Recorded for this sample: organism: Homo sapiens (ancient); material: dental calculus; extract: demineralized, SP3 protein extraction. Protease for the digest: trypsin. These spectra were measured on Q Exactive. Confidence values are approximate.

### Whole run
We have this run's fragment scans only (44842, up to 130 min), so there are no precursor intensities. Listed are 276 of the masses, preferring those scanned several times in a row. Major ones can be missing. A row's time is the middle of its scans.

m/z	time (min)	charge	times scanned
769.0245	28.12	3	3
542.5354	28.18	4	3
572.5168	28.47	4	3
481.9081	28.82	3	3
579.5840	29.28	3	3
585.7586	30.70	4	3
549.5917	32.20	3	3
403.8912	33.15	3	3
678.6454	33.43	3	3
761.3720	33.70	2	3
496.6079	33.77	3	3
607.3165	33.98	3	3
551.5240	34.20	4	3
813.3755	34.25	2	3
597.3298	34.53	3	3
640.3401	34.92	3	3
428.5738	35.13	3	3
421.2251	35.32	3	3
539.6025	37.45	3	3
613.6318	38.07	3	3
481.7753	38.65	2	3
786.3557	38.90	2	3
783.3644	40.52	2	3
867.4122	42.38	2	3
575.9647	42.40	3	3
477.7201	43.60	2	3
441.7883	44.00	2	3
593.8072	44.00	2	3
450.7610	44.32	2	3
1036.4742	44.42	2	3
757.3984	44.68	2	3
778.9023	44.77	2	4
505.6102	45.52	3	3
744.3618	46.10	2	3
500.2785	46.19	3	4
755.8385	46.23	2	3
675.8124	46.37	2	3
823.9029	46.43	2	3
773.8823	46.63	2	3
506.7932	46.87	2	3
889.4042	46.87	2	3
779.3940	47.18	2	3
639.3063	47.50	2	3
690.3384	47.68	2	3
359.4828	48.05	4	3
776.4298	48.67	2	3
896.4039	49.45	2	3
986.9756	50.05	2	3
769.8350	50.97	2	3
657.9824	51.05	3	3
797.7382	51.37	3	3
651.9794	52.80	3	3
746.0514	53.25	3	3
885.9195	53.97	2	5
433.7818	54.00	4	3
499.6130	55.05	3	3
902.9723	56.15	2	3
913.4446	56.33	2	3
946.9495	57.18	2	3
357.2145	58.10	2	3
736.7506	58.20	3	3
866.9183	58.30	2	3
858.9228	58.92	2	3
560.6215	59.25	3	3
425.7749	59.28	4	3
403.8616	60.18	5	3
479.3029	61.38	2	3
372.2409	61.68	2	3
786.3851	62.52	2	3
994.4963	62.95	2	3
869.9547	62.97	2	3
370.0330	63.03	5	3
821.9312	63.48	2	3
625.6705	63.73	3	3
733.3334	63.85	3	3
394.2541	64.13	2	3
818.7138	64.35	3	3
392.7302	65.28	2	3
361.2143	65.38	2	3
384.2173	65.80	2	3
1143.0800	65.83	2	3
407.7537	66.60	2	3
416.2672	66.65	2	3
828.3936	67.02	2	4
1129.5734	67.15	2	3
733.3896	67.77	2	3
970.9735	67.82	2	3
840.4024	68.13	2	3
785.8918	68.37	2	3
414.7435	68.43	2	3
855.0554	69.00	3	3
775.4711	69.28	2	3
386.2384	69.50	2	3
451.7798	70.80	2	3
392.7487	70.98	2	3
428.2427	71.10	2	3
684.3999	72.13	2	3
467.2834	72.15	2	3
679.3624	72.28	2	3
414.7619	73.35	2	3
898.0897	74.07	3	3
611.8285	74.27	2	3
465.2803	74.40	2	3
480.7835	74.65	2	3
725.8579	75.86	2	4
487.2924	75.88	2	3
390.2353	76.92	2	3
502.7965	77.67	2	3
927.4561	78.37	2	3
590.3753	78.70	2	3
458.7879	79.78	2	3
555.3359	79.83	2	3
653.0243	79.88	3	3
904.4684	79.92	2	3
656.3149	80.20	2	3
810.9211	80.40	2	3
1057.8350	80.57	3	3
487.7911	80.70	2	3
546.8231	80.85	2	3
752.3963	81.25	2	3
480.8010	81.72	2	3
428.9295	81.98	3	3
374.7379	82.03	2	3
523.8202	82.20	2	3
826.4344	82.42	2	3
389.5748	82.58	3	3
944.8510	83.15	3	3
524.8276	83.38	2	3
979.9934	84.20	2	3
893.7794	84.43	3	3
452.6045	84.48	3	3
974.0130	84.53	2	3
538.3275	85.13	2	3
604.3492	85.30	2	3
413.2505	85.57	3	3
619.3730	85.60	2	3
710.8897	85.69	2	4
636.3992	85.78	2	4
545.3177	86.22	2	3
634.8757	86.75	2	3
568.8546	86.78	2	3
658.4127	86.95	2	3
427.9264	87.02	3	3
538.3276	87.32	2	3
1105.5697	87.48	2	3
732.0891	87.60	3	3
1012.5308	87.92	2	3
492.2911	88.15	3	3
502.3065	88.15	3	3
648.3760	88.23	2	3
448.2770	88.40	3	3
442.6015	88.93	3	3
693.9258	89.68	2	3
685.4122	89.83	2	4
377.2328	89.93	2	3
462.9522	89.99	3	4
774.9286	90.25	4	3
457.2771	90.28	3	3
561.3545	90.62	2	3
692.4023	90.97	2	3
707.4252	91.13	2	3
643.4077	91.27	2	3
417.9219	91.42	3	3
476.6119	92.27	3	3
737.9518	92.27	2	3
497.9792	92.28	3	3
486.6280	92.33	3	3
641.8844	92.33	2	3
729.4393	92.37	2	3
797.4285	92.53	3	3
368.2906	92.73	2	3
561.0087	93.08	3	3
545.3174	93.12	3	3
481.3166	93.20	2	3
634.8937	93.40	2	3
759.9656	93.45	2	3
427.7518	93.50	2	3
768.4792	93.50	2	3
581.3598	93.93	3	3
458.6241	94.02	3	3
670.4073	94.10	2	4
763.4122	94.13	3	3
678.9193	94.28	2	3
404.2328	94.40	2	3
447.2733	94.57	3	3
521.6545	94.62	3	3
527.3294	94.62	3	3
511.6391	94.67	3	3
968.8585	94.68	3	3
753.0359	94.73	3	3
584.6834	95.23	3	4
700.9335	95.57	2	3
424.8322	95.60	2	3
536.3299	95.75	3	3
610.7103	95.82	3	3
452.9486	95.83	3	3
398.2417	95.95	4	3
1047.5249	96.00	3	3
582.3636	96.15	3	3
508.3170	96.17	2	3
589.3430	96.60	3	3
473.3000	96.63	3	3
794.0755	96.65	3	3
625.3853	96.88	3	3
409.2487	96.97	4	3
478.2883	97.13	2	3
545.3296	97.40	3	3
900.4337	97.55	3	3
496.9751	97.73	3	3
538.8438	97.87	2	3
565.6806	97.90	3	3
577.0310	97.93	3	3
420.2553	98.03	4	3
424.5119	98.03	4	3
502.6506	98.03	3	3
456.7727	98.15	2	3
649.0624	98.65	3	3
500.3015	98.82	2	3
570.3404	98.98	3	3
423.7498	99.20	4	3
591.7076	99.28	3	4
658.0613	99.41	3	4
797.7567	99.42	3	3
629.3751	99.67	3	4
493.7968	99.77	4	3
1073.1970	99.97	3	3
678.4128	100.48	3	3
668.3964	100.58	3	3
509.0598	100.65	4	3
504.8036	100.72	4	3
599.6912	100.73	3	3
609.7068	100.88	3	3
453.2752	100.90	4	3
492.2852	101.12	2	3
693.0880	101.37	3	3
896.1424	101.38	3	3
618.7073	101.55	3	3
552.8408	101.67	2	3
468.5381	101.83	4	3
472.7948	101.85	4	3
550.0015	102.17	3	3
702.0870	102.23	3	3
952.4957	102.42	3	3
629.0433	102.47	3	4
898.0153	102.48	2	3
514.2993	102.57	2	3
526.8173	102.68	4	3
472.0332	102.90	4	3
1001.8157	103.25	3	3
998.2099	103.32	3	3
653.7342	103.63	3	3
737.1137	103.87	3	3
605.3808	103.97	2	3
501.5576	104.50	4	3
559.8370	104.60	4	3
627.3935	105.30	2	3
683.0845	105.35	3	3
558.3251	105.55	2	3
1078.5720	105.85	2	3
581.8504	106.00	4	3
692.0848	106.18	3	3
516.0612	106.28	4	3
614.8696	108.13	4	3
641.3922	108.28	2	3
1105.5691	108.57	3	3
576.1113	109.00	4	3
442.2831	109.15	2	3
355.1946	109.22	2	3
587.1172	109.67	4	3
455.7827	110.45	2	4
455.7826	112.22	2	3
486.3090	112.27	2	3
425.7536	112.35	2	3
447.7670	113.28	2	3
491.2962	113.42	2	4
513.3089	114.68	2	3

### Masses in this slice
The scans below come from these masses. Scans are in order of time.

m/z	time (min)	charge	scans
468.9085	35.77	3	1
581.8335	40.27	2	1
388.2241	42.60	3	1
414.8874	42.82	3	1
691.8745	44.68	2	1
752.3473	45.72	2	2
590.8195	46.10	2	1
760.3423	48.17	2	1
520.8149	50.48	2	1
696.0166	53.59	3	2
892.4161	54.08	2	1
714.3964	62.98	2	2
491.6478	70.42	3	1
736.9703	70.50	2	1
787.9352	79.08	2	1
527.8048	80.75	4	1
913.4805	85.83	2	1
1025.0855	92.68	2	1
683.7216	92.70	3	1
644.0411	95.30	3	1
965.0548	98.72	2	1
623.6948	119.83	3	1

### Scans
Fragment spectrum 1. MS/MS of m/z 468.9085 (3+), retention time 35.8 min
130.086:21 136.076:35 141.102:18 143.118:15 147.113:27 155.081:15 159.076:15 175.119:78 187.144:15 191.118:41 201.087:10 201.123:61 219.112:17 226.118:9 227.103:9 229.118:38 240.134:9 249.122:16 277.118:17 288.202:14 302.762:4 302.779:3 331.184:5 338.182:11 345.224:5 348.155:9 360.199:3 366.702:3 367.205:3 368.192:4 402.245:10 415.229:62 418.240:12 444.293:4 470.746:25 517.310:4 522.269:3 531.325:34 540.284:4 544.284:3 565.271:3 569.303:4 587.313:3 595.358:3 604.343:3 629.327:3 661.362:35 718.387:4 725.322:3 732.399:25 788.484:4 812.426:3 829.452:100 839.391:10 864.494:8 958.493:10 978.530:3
Candidate: VEAFEPAGSVKDR 99%
Annotated peaks:
175.119  y1
191.118  internal AF-28
201.087  internal EA
201.123  a2
219.112  internal AF
226.118  internal PAG
227.103  internal EP
229.118  b2
249.122  internal FE-28
277.118  internal FE
331.184  y6^2
348.155  internal EAF
366.702  y7^2
415.229  y8^2
418.240  y3
470.746  y9-18^2
517.310  y4
544.284  y10-18^2
587.313  y5-17
604.343  y5
661.362  y6
732.399  y7
812.426  y8-17
829.452  y8
958.493  y9

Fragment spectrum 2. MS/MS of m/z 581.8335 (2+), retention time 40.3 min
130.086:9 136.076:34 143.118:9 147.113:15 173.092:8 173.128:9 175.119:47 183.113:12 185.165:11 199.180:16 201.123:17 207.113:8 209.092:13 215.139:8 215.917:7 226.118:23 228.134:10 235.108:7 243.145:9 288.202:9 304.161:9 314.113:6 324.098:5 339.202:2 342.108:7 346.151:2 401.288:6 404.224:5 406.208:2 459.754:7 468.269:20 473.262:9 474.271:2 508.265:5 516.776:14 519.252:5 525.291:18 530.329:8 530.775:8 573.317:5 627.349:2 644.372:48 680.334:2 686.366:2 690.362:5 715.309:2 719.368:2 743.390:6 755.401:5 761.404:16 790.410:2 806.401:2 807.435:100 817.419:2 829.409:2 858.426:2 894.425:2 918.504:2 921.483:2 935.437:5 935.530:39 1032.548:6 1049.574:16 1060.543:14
Candidate: INKYNQ[+0.9840]LLR 98%
Annotated peaks:
136.076  immonium Y
175.119  y1
228.134  b2
243.145  internal NK
288.202  y2
339.202  b3-17
401.288  y3
404.224  y6^2
406.208  internal NKY
459.754  y7-17^2
468.269  y7^2
516.776  y8-17^2
525.291  y8^2
530.329  y4
573.317  parent-17^2
627.349  y5-17
644.372  y5
790.410  y6-17
807.435  y6
918.504  y7-17
935.530  y7
1032.548  y8-17
1049.574  y8

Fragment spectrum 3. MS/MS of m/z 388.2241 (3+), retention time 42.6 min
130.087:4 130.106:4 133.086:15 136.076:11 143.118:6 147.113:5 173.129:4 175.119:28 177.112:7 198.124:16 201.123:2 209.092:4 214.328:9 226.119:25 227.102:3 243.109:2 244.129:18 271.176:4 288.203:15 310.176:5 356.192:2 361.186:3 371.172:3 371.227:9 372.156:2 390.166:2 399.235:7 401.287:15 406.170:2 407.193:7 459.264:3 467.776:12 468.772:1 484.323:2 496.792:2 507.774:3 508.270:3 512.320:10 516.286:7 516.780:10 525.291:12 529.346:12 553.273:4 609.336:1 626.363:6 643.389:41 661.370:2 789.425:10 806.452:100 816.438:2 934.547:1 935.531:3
The same neutral mass as scan 2, in a different charge state, but 2 min later. A modification may sit on another residue here, which would move the fragments between the two sites. The peaks in common include that scan's y1, y2, y3 and y8^2.
Candidate: IN[+0.9840]KYNQLLR 99%
Annotated peaks:
136.076  immonium Y
175.119  y1
201.123  a2
243.109  internal NQ
244.129  internal N[+0.9840]K
271.176  y2-17
288.203  y2
356.192  internal NQL
401.287  y3
406.170  internal YNQ
407.193  internal N[+0.9840]KY
459.264  y7-17^2
467.776  y7^2
512.320  y4-17
516.780  y8-17^2
525.291  y8^2
529.346  y4
626.363  y5-17
643.389  y5
789.425  y6-17
806.452  y6
934.547  y7

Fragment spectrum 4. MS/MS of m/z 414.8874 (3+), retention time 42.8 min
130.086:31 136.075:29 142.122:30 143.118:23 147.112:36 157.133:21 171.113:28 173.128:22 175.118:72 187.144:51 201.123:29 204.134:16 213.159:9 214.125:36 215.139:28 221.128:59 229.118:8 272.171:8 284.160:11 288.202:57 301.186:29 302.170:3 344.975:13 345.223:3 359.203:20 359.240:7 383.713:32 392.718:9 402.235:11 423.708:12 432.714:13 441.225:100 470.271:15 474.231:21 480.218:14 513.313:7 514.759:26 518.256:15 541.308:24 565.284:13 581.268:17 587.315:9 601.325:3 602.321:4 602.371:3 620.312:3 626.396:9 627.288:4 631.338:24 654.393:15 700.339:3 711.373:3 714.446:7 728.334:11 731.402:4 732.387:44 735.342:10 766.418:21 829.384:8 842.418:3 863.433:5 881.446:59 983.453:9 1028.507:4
Candidate: no confident match

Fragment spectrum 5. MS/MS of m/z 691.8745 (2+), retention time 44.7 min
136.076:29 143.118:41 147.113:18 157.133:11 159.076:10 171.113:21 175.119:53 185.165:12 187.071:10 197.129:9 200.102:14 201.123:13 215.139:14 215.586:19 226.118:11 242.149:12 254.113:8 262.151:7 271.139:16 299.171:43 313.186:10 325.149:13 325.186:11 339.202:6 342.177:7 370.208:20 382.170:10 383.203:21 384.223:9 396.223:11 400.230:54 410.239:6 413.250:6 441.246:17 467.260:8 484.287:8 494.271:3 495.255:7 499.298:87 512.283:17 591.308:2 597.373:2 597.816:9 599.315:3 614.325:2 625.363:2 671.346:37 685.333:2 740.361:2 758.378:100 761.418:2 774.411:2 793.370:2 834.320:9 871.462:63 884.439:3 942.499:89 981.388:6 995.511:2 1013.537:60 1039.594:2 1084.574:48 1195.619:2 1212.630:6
Candidate: GIQAAAISGDVPQR 99%
Annotated peaks:
143.118  a2
171.113  b2
175.119  y1
197.129  internal VP
200.102  internal QA
201.123  internal IS
226.118  internal PQ
242.149  internal IQ
271.139  internal QAA
299.171  b3
313.186  internal IQA
325.186  internal VPQ
342.177  internal QAAA
370.208  b4
383.203  y3-17
384.223  internal IQAA
400.230  y3
413.250  a5
441.246  b5
484.287  a6
494.271  b6-18
495.255  b6-17
499.298  y4
512.283  b6
597.373  a7
597.816  y12-18^2
614.325  y5
625.363  b7
671.346  y6
740.361  y7-18
758.378  y7
871.462  y8
884.439  b10
942.499  y9
1013.537  y10
1084.574  y11
1212.630  y12

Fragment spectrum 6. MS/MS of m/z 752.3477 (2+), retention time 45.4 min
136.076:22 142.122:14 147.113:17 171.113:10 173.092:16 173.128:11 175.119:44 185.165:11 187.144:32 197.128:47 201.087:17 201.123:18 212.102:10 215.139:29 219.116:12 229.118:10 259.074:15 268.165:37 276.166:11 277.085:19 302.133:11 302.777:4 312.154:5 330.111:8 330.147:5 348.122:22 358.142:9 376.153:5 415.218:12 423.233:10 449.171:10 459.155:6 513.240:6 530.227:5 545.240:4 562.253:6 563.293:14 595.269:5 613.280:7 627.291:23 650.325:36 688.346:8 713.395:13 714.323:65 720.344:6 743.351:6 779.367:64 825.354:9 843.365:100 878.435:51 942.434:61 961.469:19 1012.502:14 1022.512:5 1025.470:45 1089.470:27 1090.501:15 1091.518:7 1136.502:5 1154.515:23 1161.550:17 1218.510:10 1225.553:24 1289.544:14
Candidate: LTSEMVESGM[+15.9949]FTR 99%
Annotated peaks:
175.119  y1
187.144  a2
197.128  b2-18
215.139  b2
276.166  y2
330.111  internal SEM-18
348.122  internal SEM
423.233  y3
449.171  internal TSEM
562.253  b5
563.293  y5-64
627.291  y5
650.325  y6-64
714.323  y6
720.344  parent-64^2
779.367  y7-64
825.354  y7-18
843.365  y7
878.435  y8-64
942.434  y8
1225.553  y11-64
1289.544  y11

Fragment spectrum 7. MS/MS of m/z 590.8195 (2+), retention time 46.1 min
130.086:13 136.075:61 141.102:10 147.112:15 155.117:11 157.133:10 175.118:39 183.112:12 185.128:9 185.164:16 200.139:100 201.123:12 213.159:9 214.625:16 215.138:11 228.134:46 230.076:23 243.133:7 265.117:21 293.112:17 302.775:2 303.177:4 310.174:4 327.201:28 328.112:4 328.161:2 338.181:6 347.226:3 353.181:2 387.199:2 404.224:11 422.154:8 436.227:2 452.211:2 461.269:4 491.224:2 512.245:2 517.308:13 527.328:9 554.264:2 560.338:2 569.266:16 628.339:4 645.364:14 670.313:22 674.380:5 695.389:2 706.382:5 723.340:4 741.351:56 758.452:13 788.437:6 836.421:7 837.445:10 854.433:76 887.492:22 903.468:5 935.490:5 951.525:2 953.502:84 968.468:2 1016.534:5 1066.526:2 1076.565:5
Candidate: NIVLATGSYSR 98%
Annotated peaks:
136.075  immonium Y
157.133  internal LA-28
175.118  y1
185.128  internal LA
185.164  internal IV-28
200.139  a2
213.159  internal IV
228.134  b2
310.174  b3-17
327.201  b3
512.245  y4
569.266  y5
670.313  y6
723.340  y7-18
741.351  y7
836.421  y8-18
854.433  y8
935.490  y9-18
953.502  y9

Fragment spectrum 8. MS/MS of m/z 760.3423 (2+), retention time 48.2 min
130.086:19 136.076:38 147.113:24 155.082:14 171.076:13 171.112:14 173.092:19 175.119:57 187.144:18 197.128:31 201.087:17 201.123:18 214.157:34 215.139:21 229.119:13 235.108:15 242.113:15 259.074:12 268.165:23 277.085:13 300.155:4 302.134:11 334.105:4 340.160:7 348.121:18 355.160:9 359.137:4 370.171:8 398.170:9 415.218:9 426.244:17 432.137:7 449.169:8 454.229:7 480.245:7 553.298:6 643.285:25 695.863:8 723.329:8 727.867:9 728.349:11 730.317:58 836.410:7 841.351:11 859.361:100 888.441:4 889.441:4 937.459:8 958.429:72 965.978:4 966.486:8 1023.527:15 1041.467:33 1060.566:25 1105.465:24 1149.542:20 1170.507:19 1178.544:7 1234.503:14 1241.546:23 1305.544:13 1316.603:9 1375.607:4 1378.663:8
Compared with scan 6, this peptide measures about 15.99 Da heavier. Shared peaks include scan 6's b2 and y1. Moved by the same mass: that scan's y5 to 643.285, y6 to 730.317, y7 to 859.361, y8 to 958.429, y11 to 1305.544.
Candidate: LTSEMVESGM[+31.9898]FTR 85% or something unlisted 15%
Annotated peaks:
175.119  y1
187.144  a2
197.128  b2-18
215.139  b2
348.121  internal SEM
449.169  internal TSEM
643.285  y5
730.317  y6
841.351  y7-18
859.361  y7
958.429  y8
1305.544  y11

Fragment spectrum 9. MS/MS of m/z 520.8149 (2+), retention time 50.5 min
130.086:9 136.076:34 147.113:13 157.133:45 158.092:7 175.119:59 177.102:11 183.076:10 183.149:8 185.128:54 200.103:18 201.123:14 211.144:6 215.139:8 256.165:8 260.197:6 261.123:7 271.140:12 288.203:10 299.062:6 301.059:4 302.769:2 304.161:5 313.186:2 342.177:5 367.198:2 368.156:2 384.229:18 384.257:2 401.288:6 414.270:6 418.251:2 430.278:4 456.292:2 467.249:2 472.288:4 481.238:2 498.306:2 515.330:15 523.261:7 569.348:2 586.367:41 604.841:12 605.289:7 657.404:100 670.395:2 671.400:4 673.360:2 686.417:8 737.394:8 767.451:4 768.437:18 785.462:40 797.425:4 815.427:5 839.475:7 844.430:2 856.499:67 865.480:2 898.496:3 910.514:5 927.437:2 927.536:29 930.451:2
Candidate: LAAQAANLLR 99%
Annotated peaks:
157.133  a2
158.092  y1-17
175.119  y1
185.128  b2
200.103  internal AQ
256.165  b3
271.140  internal AAQ
288.203  y2
342.177  internal AAQA
367.198  b4-17
384.257  y3-17
401.288  y3
498.306  y4-17
515.330  y4
586.367  y5
657.404  y6
768.437  y7-17
785.462  y7
839.475  y8-17
856.499  y8
910.514  y9-17
927.536  y9

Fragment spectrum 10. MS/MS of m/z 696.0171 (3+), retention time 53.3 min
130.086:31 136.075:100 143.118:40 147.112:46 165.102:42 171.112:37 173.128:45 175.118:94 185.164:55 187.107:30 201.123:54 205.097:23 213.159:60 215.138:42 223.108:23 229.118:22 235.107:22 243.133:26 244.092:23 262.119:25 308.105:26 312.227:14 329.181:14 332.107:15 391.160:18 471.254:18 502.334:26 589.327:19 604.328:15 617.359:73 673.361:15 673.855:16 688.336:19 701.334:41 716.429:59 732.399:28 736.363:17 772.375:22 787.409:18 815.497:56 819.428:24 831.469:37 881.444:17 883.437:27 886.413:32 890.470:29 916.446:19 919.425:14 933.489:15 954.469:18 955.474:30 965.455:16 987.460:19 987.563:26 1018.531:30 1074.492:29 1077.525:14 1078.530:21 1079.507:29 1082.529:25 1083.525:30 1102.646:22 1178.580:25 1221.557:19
Candidate: FGGEVSYDESSIVVN[+0.9840]GKAVK 99%
Annotated peaks:
130.086  y1-17
136.075  immonium Y
147.112  y1
205.097  b2
244.092  internal GGE
262.119  b3
312.227  internal IVV
332.107  internal DES
391.160  b4
502.334  y5
617.359  y6
673.855  y13^2
716.429  y7
815.497  y8
1102.646  y11

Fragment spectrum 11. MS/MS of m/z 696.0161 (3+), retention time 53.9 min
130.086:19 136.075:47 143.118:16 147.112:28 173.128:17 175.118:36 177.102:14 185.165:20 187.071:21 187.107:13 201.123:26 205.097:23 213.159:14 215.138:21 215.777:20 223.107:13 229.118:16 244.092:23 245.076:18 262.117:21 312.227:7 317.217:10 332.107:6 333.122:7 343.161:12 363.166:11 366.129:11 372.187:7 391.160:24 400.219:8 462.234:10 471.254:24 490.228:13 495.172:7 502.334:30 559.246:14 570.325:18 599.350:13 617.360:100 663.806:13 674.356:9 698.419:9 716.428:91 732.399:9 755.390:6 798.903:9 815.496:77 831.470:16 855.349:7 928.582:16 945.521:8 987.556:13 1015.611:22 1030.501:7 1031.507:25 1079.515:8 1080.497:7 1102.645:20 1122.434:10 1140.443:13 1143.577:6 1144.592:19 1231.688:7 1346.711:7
Same precursor as scan 10. Shared peaks include scan 10's b3, b4, y1, y5, y6, y7, y8 and y11.
Candidate: FGGEVSYDESSIVVN[+0.9840]GKAVK 99%
Annotated peaks:
130.086  y1-17
136.075  immonium Y
147.112  y1
173.128  internal SI-28
177.102  a2
185.165  internal IV-28
187.071  internal GE
187.107  internal VS
201.123  internal SI
205.097  b2
213.159  internal IV
229.118  internal EV
244.092  internal GGE
245.076  internal DE
262.117  b3
312.227  internal IVV
317.217  y3
332.107  internal DES
343.161  internal GGEV
363.166  a4
366.129  internal SYD
372.187  internal N[+0.9840]GKA
391.160  b4
400.219  internal VN[+0.9840]GK
462.234  a5
490.228  b5
495.172  internal SYDE
502.334  y5
559.246  b6-18
617.360  y6
716.428  y7
755.390  y14^2
798.903  y15^2
815.496  y8
855.349  b8
928.582  y9
1015.611  y10
1102.645  y11
1140.443  b11-18
1231.688  y12
1346.711  y13

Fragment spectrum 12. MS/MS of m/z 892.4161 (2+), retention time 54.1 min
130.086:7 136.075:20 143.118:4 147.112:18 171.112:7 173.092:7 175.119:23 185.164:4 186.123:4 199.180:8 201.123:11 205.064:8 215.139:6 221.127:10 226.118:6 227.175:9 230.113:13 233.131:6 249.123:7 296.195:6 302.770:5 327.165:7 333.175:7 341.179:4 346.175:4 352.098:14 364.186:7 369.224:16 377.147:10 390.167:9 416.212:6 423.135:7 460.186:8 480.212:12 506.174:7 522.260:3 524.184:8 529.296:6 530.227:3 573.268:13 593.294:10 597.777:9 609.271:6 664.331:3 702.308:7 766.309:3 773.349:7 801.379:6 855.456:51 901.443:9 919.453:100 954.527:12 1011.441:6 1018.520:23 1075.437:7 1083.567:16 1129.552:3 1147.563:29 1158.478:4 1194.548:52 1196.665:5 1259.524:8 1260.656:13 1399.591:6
Candidate: TAGMM[+31.9898]IEVPSAALM[+15.9949]ADK 70% or TAGM[+31.9898]MIEVPSAALM[+15.9949]ADK 20%
Annotated peaks for the leading candidate:
130.086  y1-17
147.112  y1
173.092  b2
230.113  b3
327.165  internal PSAA
333.175  y3
352.098  internal GMM[+31.9898]
416.212  y4-64
423.135  internal AGMM[+31.9898]
480.212  y4
506.174  b5-18
524.184  b5
529.296  y5-64
593.294  y5
664.331  y6
766.309  b7
855.456  y9-64
901.443  y9-18
919.453  y9
954.527  y10-64
1018.520  y10
1083.567  y11-64
1129.552  y11-18
1147.563  y11
1260.656  y12

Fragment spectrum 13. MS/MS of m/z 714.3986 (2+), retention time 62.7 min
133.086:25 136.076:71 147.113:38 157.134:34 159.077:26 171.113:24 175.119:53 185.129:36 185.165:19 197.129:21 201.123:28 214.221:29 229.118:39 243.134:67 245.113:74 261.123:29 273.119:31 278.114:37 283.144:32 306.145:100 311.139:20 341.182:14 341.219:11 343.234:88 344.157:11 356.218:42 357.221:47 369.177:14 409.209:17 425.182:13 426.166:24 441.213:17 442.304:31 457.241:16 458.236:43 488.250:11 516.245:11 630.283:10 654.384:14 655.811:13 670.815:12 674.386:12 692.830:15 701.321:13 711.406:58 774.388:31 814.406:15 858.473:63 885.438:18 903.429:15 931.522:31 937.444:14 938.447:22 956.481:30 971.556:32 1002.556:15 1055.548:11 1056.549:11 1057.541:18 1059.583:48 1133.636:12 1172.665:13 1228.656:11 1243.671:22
Candidate: IASGQLFGPDVPVK 99%
Annotated peaks:
147.113  y1
157.134  a2
185.129  b2
273.119  internal SGQ
343.234  y3
344.157  internal ASGQ
369.177  internal GPDV
409.209  internal PDVP
442.304  y4
457.241  b5
654.384  y6
711.406  y7
858.473  y8
971.556  y9
1243.671  y12

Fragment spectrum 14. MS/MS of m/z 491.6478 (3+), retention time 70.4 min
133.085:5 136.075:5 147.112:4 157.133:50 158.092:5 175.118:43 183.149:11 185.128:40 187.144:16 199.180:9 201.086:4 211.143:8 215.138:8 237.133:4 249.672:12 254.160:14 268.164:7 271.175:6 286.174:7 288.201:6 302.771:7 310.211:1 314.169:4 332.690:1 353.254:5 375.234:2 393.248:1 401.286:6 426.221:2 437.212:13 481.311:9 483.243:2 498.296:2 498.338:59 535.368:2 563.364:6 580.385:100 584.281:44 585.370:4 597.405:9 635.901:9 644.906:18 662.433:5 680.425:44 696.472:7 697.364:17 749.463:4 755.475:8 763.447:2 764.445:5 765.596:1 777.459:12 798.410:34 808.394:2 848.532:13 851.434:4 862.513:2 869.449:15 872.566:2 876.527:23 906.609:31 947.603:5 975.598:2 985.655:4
Candidate: LAEPRPLVVPILR 99%
Annotated peaks:
157.133  a2
158.092  y1-17
175.118  y1
183.149  internal PL-28
185.128  b2
201.086  internal AE
211.143  internal PL
249.672  y4^2
254.160  internal PR
271.175  y2-17
286.174  a3
288.201  y2
310.211  internal PLV
314.169  b3
332.690  b6^2
401.286  y3
481.311  y4-17
498.338  y4
563.364  internal PRPLV
580.385  y10^2
597.405  y5
635.901  y11-18^2
644.906  y11^2
662.433  internal PRPLVV
680.425  y12^2
696.472  y6
749.463  a7
777.459  b7
848.532  a8
876.527  b8
906.609  y8
947.603  a9
975.598  b9

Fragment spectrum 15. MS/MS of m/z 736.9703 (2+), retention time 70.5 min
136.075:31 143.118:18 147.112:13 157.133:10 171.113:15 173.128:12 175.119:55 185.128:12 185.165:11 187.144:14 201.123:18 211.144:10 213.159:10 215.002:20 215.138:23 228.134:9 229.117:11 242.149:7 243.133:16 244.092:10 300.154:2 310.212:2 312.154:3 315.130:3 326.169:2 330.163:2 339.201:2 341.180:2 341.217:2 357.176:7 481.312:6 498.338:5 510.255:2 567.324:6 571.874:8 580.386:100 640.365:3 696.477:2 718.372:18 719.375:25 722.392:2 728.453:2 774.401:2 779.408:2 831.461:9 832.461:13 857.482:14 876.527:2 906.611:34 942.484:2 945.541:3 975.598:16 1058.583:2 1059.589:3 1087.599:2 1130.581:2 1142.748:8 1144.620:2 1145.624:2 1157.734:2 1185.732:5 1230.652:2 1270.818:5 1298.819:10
Same neutral mass as scan 14, at another charge and at about the same time. The peaks in common include scan 14's b2, b8, b9, y1, y4, y6, y8 and y10^2.
Candidate: LAEPRPLVVPILR 99%
Annotated peaks:
157.133  a2
175.119  y1
185.128  b2
185.165  internal LV-28
211.144  internal PL
213.159  internal LV
310.212  internal PLV
481.312  y4-17
498.338  y4
567.324  b5
571.874  y10-17^2
580.386  y10^2
696.477  y6
728.453  parent-17^2
876.527  b8
906.611  y8
975.598  b9
1142.748  y10-17
1157.734  a11
1185.732  b11
1270.818  a12
1298.819  b12

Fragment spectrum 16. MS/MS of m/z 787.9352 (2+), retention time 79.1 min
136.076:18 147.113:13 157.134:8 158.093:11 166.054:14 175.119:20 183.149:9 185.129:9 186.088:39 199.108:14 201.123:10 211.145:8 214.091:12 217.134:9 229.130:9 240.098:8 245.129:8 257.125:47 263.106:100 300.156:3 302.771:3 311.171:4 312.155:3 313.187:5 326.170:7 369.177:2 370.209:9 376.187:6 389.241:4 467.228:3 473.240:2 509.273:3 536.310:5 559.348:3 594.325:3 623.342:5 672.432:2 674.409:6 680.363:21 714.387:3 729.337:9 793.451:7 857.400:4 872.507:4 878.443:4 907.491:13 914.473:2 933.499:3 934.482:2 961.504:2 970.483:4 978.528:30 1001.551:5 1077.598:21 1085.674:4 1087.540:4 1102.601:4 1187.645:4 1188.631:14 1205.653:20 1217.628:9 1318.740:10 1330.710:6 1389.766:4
Candidate: NAAIQVANIGSFLEK 99%
Annotated peaks:
147.113  y1
157.134  internal AI-28
158.093  a2
185.129  internal AI
186.088  b2
229.130  a3
240.098  b3-17
257.125  b3
313.187  internal AIQ
370.209  b4
389.241  y3
536.310  y4
594.325  y11-18^2
623.342  y5
680.363  y6
793.451  y7
907.491  y8
961.504  y9-17
978.528  y9
1077.598  y10
1187.645  y11-18
1188.631  y11-17
1205.653  y11
1318.740  y12
1389.766  y13

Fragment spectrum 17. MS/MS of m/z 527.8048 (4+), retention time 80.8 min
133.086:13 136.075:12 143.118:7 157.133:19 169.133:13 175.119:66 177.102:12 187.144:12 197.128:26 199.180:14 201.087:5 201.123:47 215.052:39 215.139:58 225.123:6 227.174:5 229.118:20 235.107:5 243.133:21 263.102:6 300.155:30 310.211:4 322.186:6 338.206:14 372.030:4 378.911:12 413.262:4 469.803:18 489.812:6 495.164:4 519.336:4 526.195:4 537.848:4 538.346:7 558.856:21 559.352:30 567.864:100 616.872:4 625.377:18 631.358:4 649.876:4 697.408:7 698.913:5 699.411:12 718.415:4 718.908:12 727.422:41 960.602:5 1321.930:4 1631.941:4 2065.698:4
Candidate: ELLADLGFDPVLGARPLRR 99%
Annotated peaks:
169.133  internal PV-28
175.119  y1
197.128  internal PV
199.180  internal LL-28
201.123  internal DL-28
215.139  a2
225.123  b2-18
227.174  internal LL
229.118  internal DL
235.107  internal FD-28
243.133  b2
263.102  internal FD
300.155  internal LAD
310.211  internal PVL
338.206  b3-18
378.911  y10^3
413.262  y7^2
469.803  y8^2
519.336  y9^2
559.352  y10-17^2
567.864  y10^2
625.377  y11^2
698.913  y12^2
718.415  y13-18^2
718.908  y13-17^2
727.422  y13^2

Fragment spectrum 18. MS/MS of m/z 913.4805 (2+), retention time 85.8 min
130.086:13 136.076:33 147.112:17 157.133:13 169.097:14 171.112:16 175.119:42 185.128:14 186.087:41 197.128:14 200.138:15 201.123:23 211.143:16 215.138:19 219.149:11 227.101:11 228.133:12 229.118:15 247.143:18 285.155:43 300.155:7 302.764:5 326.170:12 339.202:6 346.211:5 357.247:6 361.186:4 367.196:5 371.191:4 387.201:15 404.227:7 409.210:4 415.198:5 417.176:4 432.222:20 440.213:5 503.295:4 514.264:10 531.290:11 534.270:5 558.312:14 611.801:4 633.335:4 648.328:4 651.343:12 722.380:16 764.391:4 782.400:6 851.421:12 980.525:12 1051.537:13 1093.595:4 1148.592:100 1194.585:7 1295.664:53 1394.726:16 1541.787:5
Candidate: ANVFVFPSLEAGNIGYK 99%
Annotated peaks:
130.086  y1-17
136.076  immonium Y
147.112  y1
171.112  internal IG
186.087  b2
200.138  internal NI-28
201.123  internal SL
219.149  internal VF-28
228.133  internal NI
247.143  internal VF
285.155  b3
346.211  internal VFV
361.186  internal NVF
367.196  y3
371.191  internal LEAG
404.227  a4
415.198  b4-17
432.222  b4
503.295  a5
514.264  b5-17
531.290  b5
648.328  y12^2
651.343  y6
722.380  y7
851.421  y8
1051.537  y10
1148.592  y11
1295.664  y12
1394.726  y13
1541.787  y14

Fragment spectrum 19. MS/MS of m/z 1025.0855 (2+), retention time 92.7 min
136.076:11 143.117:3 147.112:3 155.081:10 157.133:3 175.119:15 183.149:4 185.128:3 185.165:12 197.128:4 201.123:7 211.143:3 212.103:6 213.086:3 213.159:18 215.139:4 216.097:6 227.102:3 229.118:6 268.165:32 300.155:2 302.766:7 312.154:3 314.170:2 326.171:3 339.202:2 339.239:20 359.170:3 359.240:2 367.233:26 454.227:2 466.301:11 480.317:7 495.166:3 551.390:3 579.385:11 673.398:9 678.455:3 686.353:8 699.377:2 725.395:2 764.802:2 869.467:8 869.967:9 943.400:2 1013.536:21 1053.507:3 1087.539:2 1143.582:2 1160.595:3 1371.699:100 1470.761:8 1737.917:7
Candidate: VLVPGLVPNFPAGDITLGGGR 90%
Annotated peaks:
155.081  internal PG
175.119  y1
185.165  a2
197.128  internal VP
201.123  internal DI-28
212.103  internal PN
213.159  b2
215.139  internal IT
229.118  internal DI
268.165  internal PGL
359.170  internal PNF
367.233  internal LVPG
454.227  internal PAGDI
466.301  b5
551.390  a6
579.385  b6
673.398  y7
678.455  b7
686.353  y14^2
869.467  y18^2
869.967  y18^2+i
1013.536  y11
1143.582  y12-17
1160.595  y12
1371.699  y14
1470.761  y15
1737.917  y18

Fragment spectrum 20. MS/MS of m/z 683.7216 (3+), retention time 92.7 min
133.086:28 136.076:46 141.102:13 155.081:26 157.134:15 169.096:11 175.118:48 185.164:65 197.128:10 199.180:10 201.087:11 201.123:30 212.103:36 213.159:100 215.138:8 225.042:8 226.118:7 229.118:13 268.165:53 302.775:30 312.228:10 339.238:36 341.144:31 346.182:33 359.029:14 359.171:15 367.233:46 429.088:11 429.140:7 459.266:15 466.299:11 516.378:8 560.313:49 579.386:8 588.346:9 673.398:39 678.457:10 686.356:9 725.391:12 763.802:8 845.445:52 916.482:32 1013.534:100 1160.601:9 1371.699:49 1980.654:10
The same neutral mass as scan 19, in a different charge state and at about the same time. Recurring here: scan 19's b6, b7, y1, y7, y11, y12, y14 and y14^2.
Candidate: VLVPGLVPNFPAGDITLGGGR 99%
Annotated peaks:
141.102  internal PA-28
155.081  internal PG
169.096  internal PA
175.118  y1
185.164  a2
197.128  internal VP
201.123  internal DI-28
212.103  internal PN
213.159  b2
215.138  internal IT
226.118  internal PAG
229.118  internal DI
268.165  internal PGL
312.228  b3
341.144  internal PAGD
346.182  y4
359.171  internal PNF
367.233  internal LVPG
459.266  y5
466.299  b5
560.313  y6
579.386  b6
673.398  y7
678.457  b7
686.356  y14^2
845.445  y9
916.482  y10
1013.534  y11
1160.601  y12
1371.699  y14

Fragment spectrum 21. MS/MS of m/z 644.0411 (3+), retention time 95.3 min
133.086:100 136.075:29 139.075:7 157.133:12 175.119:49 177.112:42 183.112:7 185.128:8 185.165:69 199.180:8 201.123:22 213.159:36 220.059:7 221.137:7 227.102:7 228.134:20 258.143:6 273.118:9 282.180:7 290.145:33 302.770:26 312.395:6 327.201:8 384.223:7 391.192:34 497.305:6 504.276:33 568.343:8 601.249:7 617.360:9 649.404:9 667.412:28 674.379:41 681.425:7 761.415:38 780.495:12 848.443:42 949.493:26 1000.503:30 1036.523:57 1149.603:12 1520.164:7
Candidate: VLGGLGVAILSTSSGLLTDR at M+1 99%
Annotated peaks:
157.133  internal AI-28
175.119  y1
183.112  internal LS-18
185.128  internal AI
185.165  a2
201.123  internal LS
213.159  b2
228.134  internal LGG
258.143  internal SGL
273.118  y2-17
290.145  y2
327.201  b4
391.192  y3
497.305  b6
504.276  y4
617.360  y5
649.404  b8-18
667.412  b8
674.379  y6
761.415  y7
780.495  b9
848.443  y8
949.493  y9
1036.523  y10
1149.603  y11

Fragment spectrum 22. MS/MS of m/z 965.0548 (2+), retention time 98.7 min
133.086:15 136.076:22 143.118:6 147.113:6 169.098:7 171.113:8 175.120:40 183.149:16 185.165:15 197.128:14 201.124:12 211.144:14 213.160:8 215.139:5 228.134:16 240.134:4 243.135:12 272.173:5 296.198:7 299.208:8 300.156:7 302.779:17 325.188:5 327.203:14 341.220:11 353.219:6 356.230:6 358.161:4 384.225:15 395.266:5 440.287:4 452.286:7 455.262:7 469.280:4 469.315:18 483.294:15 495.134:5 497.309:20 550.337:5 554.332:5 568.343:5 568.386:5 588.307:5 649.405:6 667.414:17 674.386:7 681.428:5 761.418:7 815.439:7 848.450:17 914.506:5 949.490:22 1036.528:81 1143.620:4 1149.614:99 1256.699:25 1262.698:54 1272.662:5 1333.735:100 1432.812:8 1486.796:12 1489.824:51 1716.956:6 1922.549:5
Candidate: VLGGLGVAILSTSSGLLTDR 99%
Annotated peaks:
143.118  internal LG-28
171.113  internal LG
175.120  y1
185.165  a2
197.128  internal LT-18
201.124  internal LS
213.160  b2
215.139  internal LT
228.134  internal LGG
299.208  a4
327.203  b4
341.220  internal LGGL
440.287  b5
469.315  a6
497.309  b6
649.405  b8-18
667.414  b8
674.386  y6
761.418  y7
848.450  y8
949.490  y9
1036.528  y10
1149.614  y11
1262.698  y12
1333.735  y13
1432.812  y14
1489.824  y15
1716.956  y18

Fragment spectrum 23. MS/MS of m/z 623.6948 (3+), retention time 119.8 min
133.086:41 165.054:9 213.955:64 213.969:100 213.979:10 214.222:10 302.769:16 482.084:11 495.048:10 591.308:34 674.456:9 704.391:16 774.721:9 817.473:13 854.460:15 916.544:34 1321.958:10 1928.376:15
Candidate: LVELGQDVVVLLDSITR 90%
Annotated peaks:
591.308  y5
704.391  y6
817.473  y7
854.460  b8
916.544  y8

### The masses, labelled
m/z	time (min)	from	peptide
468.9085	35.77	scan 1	VEAFEPAGSVKDR
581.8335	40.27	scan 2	INKYNQ[+0.9840]LLR
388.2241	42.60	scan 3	IN[+0.9840]KYNQLLR
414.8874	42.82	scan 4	unlabelled
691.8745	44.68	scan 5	GIQAAAISGDVPQR
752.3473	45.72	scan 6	LTSEMVESGM[+15.9949]FTR
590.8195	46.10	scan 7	NIVLATGSYSR
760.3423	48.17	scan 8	LTSEMVESGM[+31.9898]FTR
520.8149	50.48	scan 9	LAAQAANLLR
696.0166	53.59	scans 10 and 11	FGGEVSYDESSIVVN[+0.9840]GKAVK
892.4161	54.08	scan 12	TAGMM[+31.9898]IEVPSAALM[+15.9949]ADK (site uncertain)
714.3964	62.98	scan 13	IASGQLFGPDVPVK
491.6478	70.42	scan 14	LAEPRPLVVPILR
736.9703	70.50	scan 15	LAEPRPLVVPILR
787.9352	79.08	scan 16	NAAIQVANIGSFLEK
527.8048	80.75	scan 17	ELLADLGFDPVLGARPLRR
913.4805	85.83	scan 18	ANVFVFPSLEAGNIGYK
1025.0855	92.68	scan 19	VLVPGLVPNFPAGDITLGGGR
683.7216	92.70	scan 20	VLVPGLVPNFPAGDITLGGGR
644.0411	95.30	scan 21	VLGGLGVAILSTSSGLLTDR at M+1
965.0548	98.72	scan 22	VLGGLGVAILSTSSGLLTDR
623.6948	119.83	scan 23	LVELGQDVVVLLDSITR